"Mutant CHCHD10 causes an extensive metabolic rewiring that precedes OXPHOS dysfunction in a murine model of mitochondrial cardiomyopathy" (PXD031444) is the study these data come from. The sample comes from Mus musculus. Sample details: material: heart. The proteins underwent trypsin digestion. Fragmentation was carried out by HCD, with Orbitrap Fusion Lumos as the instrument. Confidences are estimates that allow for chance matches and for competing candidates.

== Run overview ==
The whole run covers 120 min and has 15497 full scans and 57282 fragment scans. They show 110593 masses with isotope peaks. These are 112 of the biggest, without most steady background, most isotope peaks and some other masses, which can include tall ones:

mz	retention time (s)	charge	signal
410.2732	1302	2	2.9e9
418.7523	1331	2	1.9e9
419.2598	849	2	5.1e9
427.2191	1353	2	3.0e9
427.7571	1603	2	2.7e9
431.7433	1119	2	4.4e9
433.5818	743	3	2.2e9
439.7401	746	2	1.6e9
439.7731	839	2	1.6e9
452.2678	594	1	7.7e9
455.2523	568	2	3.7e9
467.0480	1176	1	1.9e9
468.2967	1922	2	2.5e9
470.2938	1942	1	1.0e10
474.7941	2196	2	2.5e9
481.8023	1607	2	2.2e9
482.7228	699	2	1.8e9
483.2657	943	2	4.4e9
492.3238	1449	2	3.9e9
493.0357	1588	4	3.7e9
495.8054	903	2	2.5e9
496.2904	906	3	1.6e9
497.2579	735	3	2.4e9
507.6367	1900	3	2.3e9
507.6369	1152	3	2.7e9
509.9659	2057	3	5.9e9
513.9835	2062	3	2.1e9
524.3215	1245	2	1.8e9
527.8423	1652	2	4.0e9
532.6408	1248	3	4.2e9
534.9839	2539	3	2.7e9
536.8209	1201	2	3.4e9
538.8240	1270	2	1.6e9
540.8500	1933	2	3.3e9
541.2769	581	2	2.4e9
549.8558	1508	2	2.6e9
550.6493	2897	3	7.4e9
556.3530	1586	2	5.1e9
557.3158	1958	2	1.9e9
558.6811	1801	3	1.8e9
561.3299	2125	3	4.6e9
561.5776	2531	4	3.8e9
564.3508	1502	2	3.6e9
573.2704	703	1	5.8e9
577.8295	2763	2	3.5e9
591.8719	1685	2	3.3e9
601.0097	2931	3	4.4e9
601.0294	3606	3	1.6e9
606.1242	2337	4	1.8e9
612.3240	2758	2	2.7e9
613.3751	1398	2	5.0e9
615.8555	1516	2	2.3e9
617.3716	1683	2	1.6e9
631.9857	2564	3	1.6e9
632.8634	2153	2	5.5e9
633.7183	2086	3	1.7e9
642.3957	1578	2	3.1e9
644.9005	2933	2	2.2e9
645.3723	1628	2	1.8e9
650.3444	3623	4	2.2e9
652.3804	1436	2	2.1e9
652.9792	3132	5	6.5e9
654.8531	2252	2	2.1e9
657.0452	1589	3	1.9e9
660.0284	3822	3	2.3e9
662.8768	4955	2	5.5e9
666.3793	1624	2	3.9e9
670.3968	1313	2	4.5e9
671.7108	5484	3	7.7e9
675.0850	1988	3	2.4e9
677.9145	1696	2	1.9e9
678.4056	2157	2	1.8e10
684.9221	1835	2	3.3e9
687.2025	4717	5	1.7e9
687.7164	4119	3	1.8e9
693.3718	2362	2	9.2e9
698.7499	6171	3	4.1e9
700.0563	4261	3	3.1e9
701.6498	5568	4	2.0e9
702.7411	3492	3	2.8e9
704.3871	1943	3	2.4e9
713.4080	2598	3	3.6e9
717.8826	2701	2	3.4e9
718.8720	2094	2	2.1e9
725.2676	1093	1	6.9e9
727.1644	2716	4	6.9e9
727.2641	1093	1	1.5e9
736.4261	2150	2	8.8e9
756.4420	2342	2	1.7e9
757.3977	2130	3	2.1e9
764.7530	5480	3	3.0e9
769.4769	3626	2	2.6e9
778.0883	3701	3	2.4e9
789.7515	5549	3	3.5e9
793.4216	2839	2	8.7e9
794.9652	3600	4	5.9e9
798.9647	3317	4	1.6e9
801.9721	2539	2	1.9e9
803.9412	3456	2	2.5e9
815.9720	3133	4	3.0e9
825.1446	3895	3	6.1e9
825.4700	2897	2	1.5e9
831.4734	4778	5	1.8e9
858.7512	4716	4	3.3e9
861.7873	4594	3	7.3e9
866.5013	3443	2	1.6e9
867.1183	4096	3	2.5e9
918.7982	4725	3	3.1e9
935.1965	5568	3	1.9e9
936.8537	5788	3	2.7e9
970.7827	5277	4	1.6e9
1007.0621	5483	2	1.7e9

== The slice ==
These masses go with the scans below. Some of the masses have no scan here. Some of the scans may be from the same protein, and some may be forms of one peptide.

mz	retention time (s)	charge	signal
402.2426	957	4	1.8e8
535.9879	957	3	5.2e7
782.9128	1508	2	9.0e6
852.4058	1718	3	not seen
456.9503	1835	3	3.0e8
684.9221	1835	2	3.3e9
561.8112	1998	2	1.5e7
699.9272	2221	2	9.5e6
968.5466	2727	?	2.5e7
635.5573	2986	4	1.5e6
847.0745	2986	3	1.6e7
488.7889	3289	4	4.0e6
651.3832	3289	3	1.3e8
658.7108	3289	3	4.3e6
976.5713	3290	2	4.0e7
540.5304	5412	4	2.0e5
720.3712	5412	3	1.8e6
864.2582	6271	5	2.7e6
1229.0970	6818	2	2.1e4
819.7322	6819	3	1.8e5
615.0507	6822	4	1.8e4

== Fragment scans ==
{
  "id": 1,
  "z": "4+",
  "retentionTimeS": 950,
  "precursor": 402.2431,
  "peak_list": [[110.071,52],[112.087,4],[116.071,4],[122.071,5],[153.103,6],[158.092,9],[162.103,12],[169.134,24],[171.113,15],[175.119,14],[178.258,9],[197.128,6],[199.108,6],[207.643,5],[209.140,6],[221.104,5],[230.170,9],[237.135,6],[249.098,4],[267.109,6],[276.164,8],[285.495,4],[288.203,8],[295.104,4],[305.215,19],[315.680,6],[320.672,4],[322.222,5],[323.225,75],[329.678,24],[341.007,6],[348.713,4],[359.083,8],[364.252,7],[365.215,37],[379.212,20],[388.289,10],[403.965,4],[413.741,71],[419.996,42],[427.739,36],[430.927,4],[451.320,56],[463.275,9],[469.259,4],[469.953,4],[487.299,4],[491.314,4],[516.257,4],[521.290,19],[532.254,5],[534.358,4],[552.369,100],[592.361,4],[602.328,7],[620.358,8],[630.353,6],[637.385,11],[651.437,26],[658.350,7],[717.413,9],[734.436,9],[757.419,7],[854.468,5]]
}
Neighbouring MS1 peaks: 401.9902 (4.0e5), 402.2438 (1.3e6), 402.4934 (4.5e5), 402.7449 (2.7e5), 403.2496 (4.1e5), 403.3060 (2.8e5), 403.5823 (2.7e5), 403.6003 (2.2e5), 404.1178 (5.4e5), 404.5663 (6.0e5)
Fragment annotation: 110.07 immonium H, 305.22 intact tag, 451.32 y1, 469.26 b6-H2O 2+, 534.36 y2-H2O, 552.37 y2, 651.44 y3
Candidate sequences:
  (+304.21)-TPVSEHVTK(+304.21)	0.90

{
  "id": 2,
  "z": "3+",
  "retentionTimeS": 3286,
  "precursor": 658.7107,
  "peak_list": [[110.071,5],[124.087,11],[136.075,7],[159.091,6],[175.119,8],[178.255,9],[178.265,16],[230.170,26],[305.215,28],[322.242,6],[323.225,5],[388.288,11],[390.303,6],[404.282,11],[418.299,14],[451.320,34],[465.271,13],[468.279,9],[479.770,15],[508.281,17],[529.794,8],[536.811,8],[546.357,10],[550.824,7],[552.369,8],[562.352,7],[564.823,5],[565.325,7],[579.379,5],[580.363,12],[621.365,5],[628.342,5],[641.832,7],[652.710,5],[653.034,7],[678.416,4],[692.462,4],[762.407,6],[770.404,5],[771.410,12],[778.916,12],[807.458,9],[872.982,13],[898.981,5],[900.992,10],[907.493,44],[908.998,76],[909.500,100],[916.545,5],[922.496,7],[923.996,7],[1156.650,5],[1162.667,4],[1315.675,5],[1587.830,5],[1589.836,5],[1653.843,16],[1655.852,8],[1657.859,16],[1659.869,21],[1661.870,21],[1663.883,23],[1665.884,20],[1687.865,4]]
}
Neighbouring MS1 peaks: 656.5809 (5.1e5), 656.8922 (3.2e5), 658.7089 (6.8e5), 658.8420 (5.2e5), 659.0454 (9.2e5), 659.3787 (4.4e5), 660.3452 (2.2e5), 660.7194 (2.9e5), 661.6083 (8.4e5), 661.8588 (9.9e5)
Fragment annotation: 305.22 intact tag, 390.30 a1, 418.30 b1, 451.32 y1, 529.79 y6 2+, 546.36 b2, 562.35 y2-NH3, 579.38 y2, 652.71 precursor-H2O 3+, 653.03 precursor-NH3 3+, 692.46 y3, 770.40 y10-NH3 2+, 778.92 y10 2+, 916.55 b5, 1315.68 y8
Candidate sequences:
  (+304.21)-LQLQEESQLQK(+304.21), carrying a sodium ion in place of a proton (+21.982 Da) at an undetermined site	0.90

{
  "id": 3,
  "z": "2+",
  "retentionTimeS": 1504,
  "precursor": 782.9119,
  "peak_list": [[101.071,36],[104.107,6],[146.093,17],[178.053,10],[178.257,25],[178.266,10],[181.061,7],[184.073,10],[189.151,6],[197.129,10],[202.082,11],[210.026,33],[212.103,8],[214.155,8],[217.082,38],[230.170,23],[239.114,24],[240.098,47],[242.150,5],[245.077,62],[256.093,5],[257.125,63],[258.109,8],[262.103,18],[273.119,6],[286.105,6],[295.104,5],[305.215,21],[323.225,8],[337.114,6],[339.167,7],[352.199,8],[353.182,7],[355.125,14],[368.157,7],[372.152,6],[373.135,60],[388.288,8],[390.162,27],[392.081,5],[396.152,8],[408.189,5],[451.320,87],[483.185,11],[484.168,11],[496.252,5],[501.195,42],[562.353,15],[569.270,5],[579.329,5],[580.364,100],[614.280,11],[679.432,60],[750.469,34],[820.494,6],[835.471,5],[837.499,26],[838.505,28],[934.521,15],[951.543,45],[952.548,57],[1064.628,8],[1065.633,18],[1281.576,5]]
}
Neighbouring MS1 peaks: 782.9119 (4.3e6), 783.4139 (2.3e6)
Fragment annotation: 101.07 immonium Q, 184.07 int. NS-H2O, 202.08 int. NS, 214.16 int. QI-CO, 217.08 a2, 240.10 int. EQ-H2O, 242.15 int. QI, 245.08 b2, 257.13 int. QQ, 258.11 int. EQ, 273.12 int. NSA, 305.22 intact tag, 355.13 b3-H2O, 373.14 b3, 451.32 y1, 483.19 b4-H2O, 484.17 b4-NH3, 501.20 b4, 562.35 y2-H2O, 580.36 y2, 614.28 b5, 679.43 y3, 750.47 y4, 837.50 y5, 838.51 y5 iso1, 934.52 y6-NH3, 951.54 y6, 1064.63 y7
Candidate sequences:
  DEQQINSAVEK(+304.21)	0.99

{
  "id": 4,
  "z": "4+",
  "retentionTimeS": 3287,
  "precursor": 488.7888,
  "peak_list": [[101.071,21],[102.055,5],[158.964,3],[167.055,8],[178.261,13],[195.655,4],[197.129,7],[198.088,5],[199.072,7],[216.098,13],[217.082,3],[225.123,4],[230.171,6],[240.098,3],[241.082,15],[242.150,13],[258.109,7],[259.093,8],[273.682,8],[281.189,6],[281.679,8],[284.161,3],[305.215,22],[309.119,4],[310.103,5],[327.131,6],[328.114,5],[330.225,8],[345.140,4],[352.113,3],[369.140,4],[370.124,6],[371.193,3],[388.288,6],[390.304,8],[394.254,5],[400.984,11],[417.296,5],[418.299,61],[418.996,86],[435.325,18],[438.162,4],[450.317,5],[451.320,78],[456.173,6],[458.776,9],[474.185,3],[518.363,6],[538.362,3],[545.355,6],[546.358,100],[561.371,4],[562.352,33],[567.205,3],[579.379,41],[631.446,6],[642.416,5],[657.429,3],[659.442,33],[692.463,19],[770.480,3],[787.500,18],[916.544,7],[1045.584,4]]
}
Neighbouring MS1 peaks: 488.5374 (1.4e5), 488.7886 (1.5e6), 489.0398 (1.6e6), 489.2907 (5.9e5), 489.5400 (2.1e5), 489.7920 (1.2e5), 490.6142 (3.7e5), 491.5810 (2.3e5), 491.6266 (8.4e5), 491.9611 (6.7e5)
Against scan 2, the neutral mass is about 21.98 Da lighter. The peaks in common include scan 2's b1, b2, b5, y1, y2 and y3.
Fragment annotation: 101.07 immonium Q, 102.06 immonium E, 198.09 int. SQ-H2O, 199.07 int. ES-H2O, 216.10 int. SQ, 217.08 int. ES, 240.10 int. QE-H2O, 241.08 int. EE-H2O, 242.15 int. QL, 258.11 int. QE, 259.09 int. EE, 281.68 y2-NH3 2+, 305.22 intact tag, 327.13 int. ESQ-H2O, 345.14 int. ESQ, 371.19 int. LQE, 390.30 a1, 418.30 b1, 451.32 y1, 474.19 int. QEES, 518.36 a2, 546.36 b2, 561.37 y2-H2O, 562.35 y2-NH3, 579.38 y2, 631.45 a3, 642.42 b3-NH3, 659.44 b3, 692.46 y3, 770.48 b4-NH3, 787.50 b4, 916.54 b5, 1045.58 b6
Candidate sequences:
  (+304.21)-LQLQEESQLQK(+304.21)	0.99

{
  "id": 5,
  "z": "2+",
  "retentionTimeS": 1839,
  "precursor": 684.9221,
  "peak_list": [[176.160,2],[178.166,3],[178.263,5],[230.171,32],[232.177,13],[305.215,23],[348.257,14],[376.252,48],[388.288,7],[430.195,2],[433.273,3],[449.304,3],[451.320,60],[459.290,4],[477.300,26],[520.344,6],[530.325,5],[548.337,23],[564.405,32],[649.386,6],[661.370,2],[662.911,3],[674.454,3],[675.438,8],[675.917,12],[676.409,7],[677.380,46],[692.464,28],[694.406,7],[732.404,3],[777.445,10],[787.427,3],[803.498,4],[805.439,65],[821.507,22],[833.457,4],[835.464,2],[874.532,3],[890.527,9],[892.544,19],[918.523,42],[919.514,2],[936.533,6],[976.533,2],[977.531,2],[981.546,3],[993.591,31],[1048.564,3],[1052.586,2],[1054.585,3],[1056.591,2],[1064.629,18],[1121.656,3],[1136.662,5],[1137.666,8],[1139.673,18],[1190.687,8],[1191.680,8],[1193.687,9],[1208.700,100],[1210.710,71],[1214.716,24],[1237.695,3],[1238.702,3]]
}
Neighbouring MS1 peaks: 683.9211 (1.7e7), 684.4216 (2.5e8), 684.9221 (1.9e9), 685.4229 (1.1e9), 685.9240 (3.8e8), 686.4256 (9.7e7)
Fragment annotation: 305.22 intact tag, 348.26 a1, 376.25 b1, 430.20 int. TAEQ, 449.30 a2, 451.32 y1, 459.29 b2-H2O, 477.30 b2, 520.34 a3, 530.33 b3-H2O, 548.34 b3, 564.41 y2, 649.39 a4, 674.45 y3-H2O, 675.44 y3-NH3, 675.92 precursor-H2O 2+, 676.41 precursor-NH3 2+, 677.38 b4, 692.46 y3, 777.45 a5, 787.43 b5-H2O, 803.50 y4-H2O, 805.44 b5, 821.51 y4, 874.53 y5-H2O, 890.53 a6, 892.54 y5, 918.52 b6, 993.59 y6
Candidate sequences:
  (+304.21)-ATAEQLK(+304.21)	0.99

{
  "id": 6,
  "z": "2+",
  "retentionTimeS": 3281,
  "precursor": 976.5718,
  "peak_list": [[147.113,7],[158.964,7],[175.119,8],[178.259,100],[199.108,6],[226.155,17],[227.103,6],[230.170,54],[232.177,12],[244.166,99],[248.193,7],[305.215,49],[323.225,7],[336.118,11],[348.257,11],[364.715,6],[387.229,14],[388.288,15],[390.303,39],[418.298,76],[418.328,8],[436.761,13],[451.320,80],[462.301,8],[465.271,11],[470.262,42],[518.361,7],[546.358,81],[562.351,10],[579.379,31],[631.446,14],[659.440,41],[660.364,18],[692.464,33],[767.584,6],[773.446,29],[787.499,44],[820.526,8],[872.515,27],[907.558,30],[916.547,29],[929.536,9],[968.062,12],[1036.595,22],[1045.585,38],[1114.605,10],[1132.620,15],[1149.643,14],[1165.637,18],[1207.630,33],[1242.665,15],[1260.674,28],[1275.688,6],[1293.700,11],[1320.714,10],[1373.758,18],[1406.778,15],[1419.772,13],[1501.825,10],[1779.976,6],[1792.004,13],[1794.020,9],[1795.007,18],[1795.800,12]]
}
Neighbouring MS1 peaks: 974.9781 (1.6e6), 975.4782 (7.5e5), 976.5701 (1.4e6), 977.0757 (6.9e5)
Same neutral mass as scan 4, at another charge and at about the same time. The peaks in common include scan 4's b2, b3, b4, b5, b6, y1, y2 and y3.
Fragment annotation: 305.22 intact tag, 390.30 a1, 418.30 b1, 451.32 y1, 518.36 a2, 546.36 b2, 562.35 y2-NH3, 579.38 y2, 631.45 a3, 659.44 b3, 692.46 y3, 787.50 b4, 820.53 y4, 907.56 y5, 916.55 b5, 968.06 precursor-NH3 2+, 1036.60 y6, 1045.59 b6, 1114.61 b7-H2O, 1132.62 b7, 1165.64 y7, 1242.67 b8-H2O, 1260.67 b8, 1275.69 y8-H2O, 1293.70 y8, 1373.76 b9, 1406.78 y9, 1501.83 b10
Candidate sequences:
  (+304.21)-LQLQEESQLQK(+304.21)	0.99

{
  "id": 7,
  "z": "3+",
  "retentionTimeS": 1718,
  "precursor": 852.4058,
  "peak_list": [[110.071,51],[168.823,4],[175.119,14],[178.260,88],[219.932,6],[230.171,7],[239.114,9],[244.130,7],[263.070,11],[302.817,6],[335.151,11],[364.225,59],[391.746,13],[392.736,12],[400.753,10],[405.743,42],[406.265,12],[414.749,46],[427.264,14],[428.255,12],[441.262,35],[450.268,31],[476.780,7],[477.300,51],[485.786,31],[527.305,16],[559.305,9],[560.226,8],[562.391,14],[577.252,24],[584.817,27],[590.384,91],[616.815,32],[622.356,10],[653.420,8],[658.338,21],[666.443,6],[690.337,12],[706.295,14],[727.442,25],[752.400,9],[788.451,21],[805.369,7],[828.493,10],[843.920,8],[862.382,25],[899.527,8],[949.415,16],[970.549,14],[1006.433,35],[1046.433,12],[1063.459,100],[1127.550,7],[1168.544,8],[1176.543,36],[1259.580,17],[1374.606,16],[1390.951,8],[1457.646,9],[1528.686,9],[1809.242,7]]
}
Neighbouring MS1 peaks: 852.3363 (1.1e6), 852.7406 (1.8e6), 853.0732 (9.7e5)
Fragment annotation: 110.07 immonium H, 175.12 y1, 239.11 int. HT, 244.13 int. TAA, 263.07 int. M(+15.99)D, 335.15 y2, 364.23 b4 2+, 405.74 b5-H2O 2+, 406.27 b1, 414.75 b5 2+, 441.26 b6-H2O 2+, 450.27 b6 2+, 476.78 b7-H2O 2+, 477.30 b2, 485.79 b7 2+, 559.31 b8 2+, 560.23 y4-NH3, 562.39 a3, 577.25 y4, 590.38 b3, 616.82 b9 2+, 690.34 b10 2+, 706.30 y5, 727.44 b4, 805.37 y6, 828.49 b5, 862.38 y7, 899.53 b6, 949.42 y8, 1006.43 y9, 1046.43 y10-NH3, 1063.46 y10, 1176.54 y11, 1259.58 y12-CH4SO, 1374.61 y13-CH4SO
Candidate sequences:
  (+304.21)-TAIHTAAM(+15.99)DM(+15.99)LGGSGVENQC(+57.02)R	0.99

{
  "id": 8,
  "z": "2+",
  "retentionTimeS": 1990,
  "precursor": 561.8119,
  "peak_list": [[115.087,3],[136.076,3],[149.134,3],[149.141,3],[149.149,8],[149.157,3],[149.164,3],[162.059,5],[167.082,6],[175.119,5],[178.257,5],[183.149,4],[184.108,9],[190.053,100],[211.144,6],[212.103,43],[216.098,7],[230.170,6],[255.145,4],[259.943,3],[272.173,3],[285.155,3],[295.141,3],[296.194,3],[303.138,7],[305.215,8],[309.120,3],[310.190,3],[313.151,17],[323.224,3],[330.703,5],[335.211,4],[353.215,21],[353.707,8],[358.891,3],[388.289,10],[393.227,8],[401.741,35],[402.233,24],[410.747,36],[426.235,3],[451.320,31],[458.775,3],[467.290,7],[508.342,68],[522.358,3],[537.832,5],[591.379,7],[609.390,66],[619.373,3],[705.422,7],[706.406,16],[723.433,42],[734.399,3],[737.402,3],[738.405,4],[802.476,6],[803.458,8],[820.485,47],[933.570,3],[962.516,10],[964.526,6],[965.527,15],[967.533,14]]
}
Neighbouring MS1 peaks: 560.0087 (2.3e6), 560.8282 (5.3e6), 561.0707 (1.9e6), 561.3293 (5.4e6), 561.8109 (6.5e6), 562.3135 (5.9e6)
Fragment annotation: 162.06 a1, 183.15 int. LP-CO, 184.11 int. PN-CO, 190.05 b1, 211.14 int. LP, 212.10 int. PN, 216.10 int. NT, 295.14 int. PNT-H2O, 303.14 b2, 305.22 intact tag, 313.15 int. PNT, 353.22 y4-H2O 2+, 353.71 y4-NH3 2+, 401.74 y5-H2O 2+, 402.23 y5-NH3 2+, 410.75 y5 2+, 426.24 int. LPNT, 451.32 y1, 458.78 y6-NH3 2+, 467.29 y6 2+, 508.34 y2, 591.38 y3-H2O, 609.39 y3, 705.42 y4-H2O, 706.41 y4-NH3, 723.43 y4, 802.48 y5-H2O, 803.46 y5-NH3, 820.49 y5, 933.57 y6
Candidate sequences:
  (+42.01)-M(+15.99)LPNTGK(+304.21)	0.99

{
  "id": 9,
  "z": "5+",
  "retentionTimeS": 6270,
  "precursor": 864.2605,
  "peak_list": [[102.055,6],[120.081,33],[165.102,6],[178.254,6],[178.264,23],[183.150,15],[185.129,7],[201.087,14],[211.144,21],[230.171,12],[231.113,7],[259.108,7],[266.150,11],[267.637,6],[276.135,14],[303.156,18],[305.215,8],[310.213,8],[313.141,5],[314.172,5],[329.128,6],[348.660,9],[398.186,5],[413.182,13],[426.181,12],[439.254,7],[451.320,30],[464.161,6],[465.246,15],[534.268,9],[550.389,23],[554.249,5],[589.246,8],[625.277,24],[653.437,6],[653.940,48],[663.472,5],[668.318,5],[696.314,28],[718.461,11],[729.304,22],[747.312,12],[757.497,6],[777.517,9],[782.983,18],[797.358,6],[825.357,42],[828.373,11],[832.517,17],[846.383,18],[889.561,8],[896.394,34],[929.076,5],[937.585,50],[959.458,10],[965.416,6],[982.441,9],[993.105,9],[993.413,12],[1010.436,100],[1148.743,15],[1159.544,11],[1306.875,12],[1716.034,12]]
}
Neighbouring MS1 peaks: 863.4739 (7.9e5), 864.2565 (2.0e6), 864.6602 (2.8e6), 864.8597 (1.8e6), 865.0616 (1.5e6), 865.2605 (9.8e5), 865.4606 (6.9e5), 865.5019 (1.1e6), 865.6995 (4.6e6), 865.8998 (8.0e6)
Fragment annotation: 102.06 immonium E, 120.08 immonium F, 183.15 int. PL-CO, 185.13 int. LA, 201.09 int. AE, 211.14 int. PL, 266.15 int. PPA, 276.14 int. FQ, 305.22 intact tag, 310.21 int. PLV, 314.17 int. LAE, 329.13 int. PAC(+57.02), 426.18 int. PPAC(+57.02), 439.25 int. PLVE, 451.32 y1, 465.25 b1, 550.39 y2, 589.25 int. PPAC(+57.02)Y, 625.28 b2, 653.94 y6 2+, 663.47 y3, 668.32 a3, 696.31 b3, 718.46 y7 2+, 777.52 y4, 782.98 y8 2+, 797.36 a4, 825.36 b4, 832.52 y9 2+, 896.39 b5, 929.08 y11-NH3 2+, 937.59 y11 2+, 982.44 a6, 993.11 y12-NH3 2+, 993.41 b6-NH3, 1010.44 b6, 1306.88 y6
Candidate sequences:
  (+304.21)-C(+57.02)C(+57.02)AEANPPAC(+57.02)YGTVLAEFQPLVEEPK(+304.21)NLVK(+304.21)	0.99

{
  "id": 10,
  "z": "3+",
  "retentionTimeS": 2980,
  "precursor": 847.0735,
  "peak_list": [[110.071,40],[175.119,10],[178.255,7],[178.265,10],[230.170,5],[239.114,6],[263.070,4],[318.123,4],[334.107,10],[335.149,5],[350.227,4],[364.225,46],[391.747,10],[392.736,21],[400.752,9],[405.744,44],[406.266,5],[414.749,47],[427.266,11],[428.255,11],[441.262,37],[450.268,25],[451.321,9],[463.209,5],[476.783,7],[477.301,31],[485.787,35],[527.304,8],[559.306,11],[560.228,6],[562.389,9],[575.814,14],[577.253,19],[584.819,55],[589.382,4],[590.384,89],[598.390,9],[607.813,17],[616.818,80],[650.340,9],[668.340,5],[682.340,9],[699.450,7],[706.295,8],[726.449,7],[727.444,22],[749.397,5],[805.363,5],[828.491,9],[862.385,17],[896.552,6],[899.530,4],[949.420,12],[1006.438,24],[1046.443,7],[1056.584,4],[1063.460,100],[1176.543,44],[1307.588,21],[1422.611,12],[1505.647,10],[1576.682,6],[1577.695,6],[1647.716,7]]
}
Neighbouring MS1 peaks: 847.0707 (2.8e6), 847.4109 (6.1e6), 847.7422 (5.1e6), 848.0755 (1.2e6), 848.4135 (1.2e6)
Compared with scan 7, this peptide measures about 16.00 Da lighter. Shared peaks include scan 7's y4, y5, y6, y7, y8, y9, y10 and y11. Moved by the same mass, divided by the ion's charge: scan 7's b10 2+ to 682.34.
Fragment annotation: 110.07 immonium H, 175.12 y1, 239.11 int. HT, 263.07 int. M(+15.99)D, 318.12 y2-NH3, 334.11 int. AM(+15.99)D, 335.15 y2, 364.23 b4 2+, 405.74 b5-H2O 2+, 406.27 b1, 414.75 b5 2+, 441.26 b6-H2O 2+, 450.27 b6 2+, 463.21 y3, 476.78 b7-H2O 2+, 477.30 b2, 485.79 b7 2+, 559.31 b8 2+, 560.23 y4-NH3, 562.39 a3, 577.25 y4, 590.38 b3, 607.81 b9-H2O 2+, 616.82 b9 2+, 682.34 b10 2+, 699.45 a4, 706.30 y5, 727.44 b4, 805.36 y6, 828.49 b5, 862.39 y7, 899.53 b6, 949.42 y8, 1006.44 y9, 1046.44 y10-NH3, 1063.46 y10, 1176.54 y11, 1307.59 y12, 1422.61 y13, 1505.65 y14-CH4SO, 1576.68 y15-CH4SO, 1577.70 y15-CH4SO iso1, 1647.72 y16-CH4SO
Candidate sequences:
  (+304.21)-TAIHTAAM(+15.99)DMLGGSGVENQC(+57.02)R	0.99

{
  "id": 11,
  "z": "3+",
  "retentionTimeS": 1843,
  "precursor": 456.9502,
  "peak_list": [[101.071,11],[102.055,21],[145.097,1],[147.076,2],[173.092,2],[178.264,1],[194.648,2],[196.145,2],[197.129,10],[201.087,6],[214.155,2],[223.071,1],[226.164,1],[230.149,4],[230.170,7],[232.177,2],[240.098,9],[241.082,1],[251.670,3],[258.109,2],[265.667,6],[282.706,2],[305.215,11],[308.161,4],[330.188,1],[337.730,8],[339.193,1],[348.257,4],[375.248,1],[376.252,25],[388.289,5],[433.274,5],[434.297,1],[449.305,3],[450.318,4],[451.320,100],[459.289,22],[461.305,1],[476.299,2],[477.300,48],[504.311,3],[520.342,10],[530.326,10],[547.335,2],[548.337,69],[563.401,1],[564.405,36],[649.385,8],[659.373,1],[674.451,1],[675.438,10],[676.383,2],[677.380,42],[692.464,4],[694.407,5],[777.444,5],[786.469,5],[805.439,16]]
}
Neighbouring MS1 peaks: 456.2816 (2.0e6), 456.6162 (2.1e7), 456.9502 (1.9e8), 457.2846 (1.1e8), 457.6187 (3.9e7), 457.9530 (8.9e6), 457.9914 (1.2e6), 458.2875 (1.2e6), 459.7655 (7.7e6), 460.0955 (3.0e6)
The same neutral mass as scan 5, in a different charge state and at about the same time. Recurring here: scan 5's b1, b2, b3, b4, b5, y1, y2 and y3.
Fragment annotation: 101.07 immonium Q, 102.06 immonium E, 145.10 int. TA-CO, 173.09 int. TA, 201.09 int. AE, 226.16 y1 2+, 240.10 int. EQ-H2O, 258.11 int. EQ, 282.71 y2 2+, 305.22 intact tag, 348.26 a1, 376.25 b1, 434.30 y1-NH3, 449.31 a2, 451.32 y1, 459.29 b2-H2O, 477.30 b2, 520.34 a3, 530.33 b3-H2O, 548.34 b3, 564.41 y2, 649.39 a4, 659.37 b4-H2O, 674.45 y3-H2O, 675.44 y3-NH3, 677.38 b4, 692.46 y3, 777.44 a5, 805.44 b5
Candidate sequences:
  (+304.21)-ATAEQLK(+304.21)	0.99

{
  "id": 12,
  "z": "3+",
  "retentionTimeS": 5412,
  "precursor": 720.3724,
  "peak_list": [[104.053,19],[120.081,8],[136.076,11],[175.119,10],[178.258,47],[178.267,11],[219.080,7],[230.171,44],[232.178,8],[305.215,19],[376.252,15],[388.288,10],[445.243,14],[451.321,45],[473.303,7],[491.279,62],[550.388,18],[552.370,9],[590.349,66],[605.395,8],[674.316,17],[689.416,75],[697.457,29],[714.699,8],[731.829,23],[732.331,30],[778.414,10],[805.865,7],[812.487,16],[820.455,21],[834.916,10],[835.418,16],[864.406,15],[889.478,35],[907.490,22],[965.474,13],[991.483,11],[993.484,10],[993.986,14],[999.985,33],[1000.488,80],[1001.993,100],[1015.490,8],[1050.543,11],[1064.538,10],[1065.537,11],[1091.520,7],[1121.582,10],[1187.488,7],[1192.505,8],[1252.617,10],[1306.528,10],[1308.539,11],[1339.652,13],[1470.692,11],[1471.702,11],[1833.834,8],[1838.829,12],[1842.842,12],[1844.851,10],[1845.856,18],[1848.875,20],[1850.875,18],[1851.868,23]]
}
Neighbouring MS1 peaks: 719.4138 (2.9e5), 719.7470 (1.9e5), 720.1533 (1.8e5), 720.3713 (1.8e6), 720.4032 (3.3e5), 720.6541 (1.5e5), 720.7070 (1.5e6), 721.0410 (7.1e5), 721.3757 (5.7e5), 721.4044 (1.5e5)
Fragment annotation: 104.05 immonium M, 120.08 immonium F, 305.22 intact tag, 376.25 b1, 451.32 y1, 491.28 b2, 550.39 y2, 590.35 b3, 689.42 b4, 697.46 y3, 714.70 precursor-NH3 3+, 812.49 y4, 820.46 b5, 834.92 y12 2+, 835.42 y12 2+ iso1, 889.48 b6-H2O, 907.49 b6, 1050.54 y6, 1121.58 y7, 1252.62 y8, 1339.65 y9, 1470.69 y10, 1471.70 y10 iso1
Candidate sequences:
  (+304.21)-ADVVMSMATDDFVK(+304.21) plus a sodium ion in place of a proton (+21.982 Da), site not determined	0.90

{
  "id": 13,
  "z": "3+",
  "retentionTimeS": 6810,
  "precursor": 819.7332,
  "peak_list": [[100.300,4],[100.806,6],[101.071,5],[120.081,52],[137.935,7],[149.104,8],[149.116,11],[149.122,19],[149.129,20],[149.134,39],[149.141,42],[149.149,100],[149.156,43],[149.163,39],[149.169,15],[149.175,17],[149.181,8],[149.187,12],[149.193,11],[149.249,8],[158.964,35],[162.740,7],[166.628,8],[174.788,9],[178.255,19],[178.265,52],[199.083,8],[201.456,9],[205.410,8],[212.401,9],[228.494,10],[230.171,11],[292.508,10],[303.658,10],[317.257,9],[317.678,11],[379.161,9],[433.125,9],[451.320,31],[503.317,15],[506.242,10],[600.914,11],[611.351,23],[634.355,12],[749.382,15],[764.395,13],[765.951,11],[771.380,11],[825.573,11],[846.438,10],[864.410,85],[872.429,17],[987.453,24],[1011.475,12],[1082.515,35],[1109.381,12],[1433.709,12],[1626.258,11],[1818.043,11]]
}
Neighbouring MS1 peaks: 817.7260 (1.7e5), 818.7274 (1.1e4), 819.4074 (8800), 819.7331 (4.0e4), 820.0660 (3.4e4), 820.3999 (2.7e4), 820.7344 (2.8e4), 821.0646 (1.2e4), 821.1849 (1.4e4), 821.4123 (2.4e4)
Fragment annotation: 101.07 immonium Q, 120.08 immonium F, 451.32 y1, 611.35 y2, 634.36 b3, 749.38 b4, 771.38 y3, 864.41 b5, 872.43 y4, 987.45 y5, 1011.48 b6, 1082.52 b7
Candidate sequences:
  (+304.21)-T(-18.01)VM(+15.99)DDFAQFLDTC(+57.02)C(+57.02)K(+304.21)	0.85

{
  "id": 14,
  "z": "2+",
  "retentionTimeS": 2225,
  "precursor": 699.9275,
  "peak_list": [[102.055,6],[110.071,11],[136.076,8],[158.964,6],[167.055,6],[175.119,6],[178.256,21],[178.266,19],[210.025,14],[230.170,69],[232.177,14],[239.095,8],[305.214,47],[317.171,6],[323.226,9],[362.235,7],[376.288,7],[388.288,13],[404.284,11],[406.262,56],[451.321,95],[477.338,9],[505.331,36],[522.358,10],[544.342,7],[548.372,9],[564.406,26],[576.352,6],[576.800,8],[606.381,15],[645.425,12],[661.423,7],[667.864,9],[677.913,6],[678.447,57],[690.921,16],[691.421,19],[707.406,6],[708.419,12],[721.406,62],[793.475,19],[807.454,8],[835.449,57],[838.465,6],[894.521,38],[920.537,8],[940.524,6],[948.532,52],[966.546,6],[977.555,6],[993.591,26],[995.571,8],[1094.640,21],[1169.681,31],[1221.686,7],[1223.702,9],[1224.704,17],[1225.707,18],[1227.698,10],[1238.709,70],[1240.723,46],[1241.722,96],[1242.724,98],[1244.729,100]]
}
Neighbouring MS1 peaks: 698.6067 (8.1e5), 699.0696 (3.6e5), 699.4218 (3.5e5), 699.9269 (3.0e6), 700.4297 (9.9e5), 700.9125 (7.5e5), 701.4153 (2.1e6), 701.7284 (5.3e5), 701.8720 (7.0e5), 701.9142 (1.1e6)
Fragment annotation: 102.06 immonium E, 305.21 intact tag, 406.26 b1, 451.32 y1, 477.34 a2, 505.33 b2, 564.41 y2, 661.42 y3-NH3, 678.45 y3, 690.92 precursor-H2O 2+, 691.42 precursor-H2O 2+ iso1, 721.41 b4, 807.45 a5, 835.45 b5, 894.52 y5, 920.54 a6, 948.53 b6, 993.59 y6
Candidate sequences:
  (+304.21)-TVSENLK(+304.21)	0.85

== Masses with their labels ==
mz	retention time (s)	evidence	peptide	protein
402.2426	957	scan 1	(+304.21)-TPVSEHVTK(+304.21)	Alb
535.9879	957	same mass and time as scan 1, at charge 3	(+304.21)-TPVSEHVTK(+304.21)	Alb
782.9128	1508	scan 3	DEQQINSAVEK(+304.21)	Hsdl2
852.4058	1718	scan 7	(+304.21)-TAIHTAAM(+15.99)DM(+15.99)LGGSGVENQC(+57.02)R	Hsdl2
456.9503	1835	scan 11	(+304.21)-ATAEQLK(+304.21)	Alb
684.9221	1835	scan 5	(+304.21)-ATAEQLK(+304.21)	Alb
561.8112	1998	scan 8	(+42.01)-M(+15.99)LPNTGK(+304.21)	Hsdl2
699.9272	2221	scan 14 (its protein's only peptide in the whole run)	(+304.21)-TVSENLK(+304.21)	Mcm8 (rests on one peptide)
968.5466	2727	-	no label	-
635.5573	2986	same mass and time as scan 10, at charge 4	(+304.21)-TAIHTAAM(+15.99)DMLGGSGVENQC(+57.02)R	Hsdl2
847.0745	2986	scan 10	(+304.21)-TAIHTAAM(+15.99)DMLGGSGVENQC(+57.02)R	Hsdl2
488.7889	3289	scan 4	(+304.21)-LQLQEESQLQK(+304.21)	Hsdl2
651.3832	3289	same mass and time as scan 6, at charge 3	(+304.21)-LQLQEESQLQK(+304.21)	Hsdl2
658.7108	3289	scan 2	(+304.21)-LQLQEESQLQK(+304.21) plus a sodium ion in place of a proton (+21.982 Da), site not determined	Hsdl2
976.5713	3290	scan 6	(+304.21)-LQLQEESQLQK(+304.21)	Hsdl2
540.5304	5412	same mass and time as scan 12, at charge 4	(+304.21)-ADVVMSMATDDFVK(+304.21), carrying a sodium ion in place of a proton (+21.982 Da) at an undetermined site	Hsdl2
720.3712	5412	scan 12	(+304.21)-ADVVMSMATDDFVK(+304.21) and a sodium ion in place of a proton (+21.982 Da), position not fixed by the fragments	Hsdl2
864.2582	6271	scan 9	(+304.21)-C(+57.02)C(+57.02)AEANPPAC(+57.02)YGTVLAEFQPLVEEPK(+304.21)NLVK(+304.21)	Alb
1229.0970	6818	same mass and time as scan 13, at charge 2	(+304.21)-T(-18.01)VM(+15.99)DDFAQFLDTC(+57.02)C(+57.02)K(+304.21)	Alb
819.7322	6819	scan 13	(+304.21)-T(-18.01)VM(+15.99)DDFAQFLDTC(+57.02)C(+57.02)K(+304.21)	Alb
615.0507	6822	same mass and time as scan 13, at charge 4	(+304.21)-T(-18.01)VM(+15.99)DDFAQFLDTC(+57.02)C(+57.02)K(+304.21)	Alb

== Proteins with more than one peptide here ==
- Scans 1, 5, 9, 11 and 13: 4 peptides of Albumin (Alb, P07724). These scans cover residues 384-413, 491-499 and 563-584 of its 608 residues.
- Scans 2, 3, 4, 6, 7, 8, 10 and 12: 5 peptides of Hydroxysteroid dehydrogenase-like protein 2 (Hsdl2, Q2TPA8). These scans cover residues 1-7, 77-87, 199-219, 299-309 and 437-450 of its 490 residues.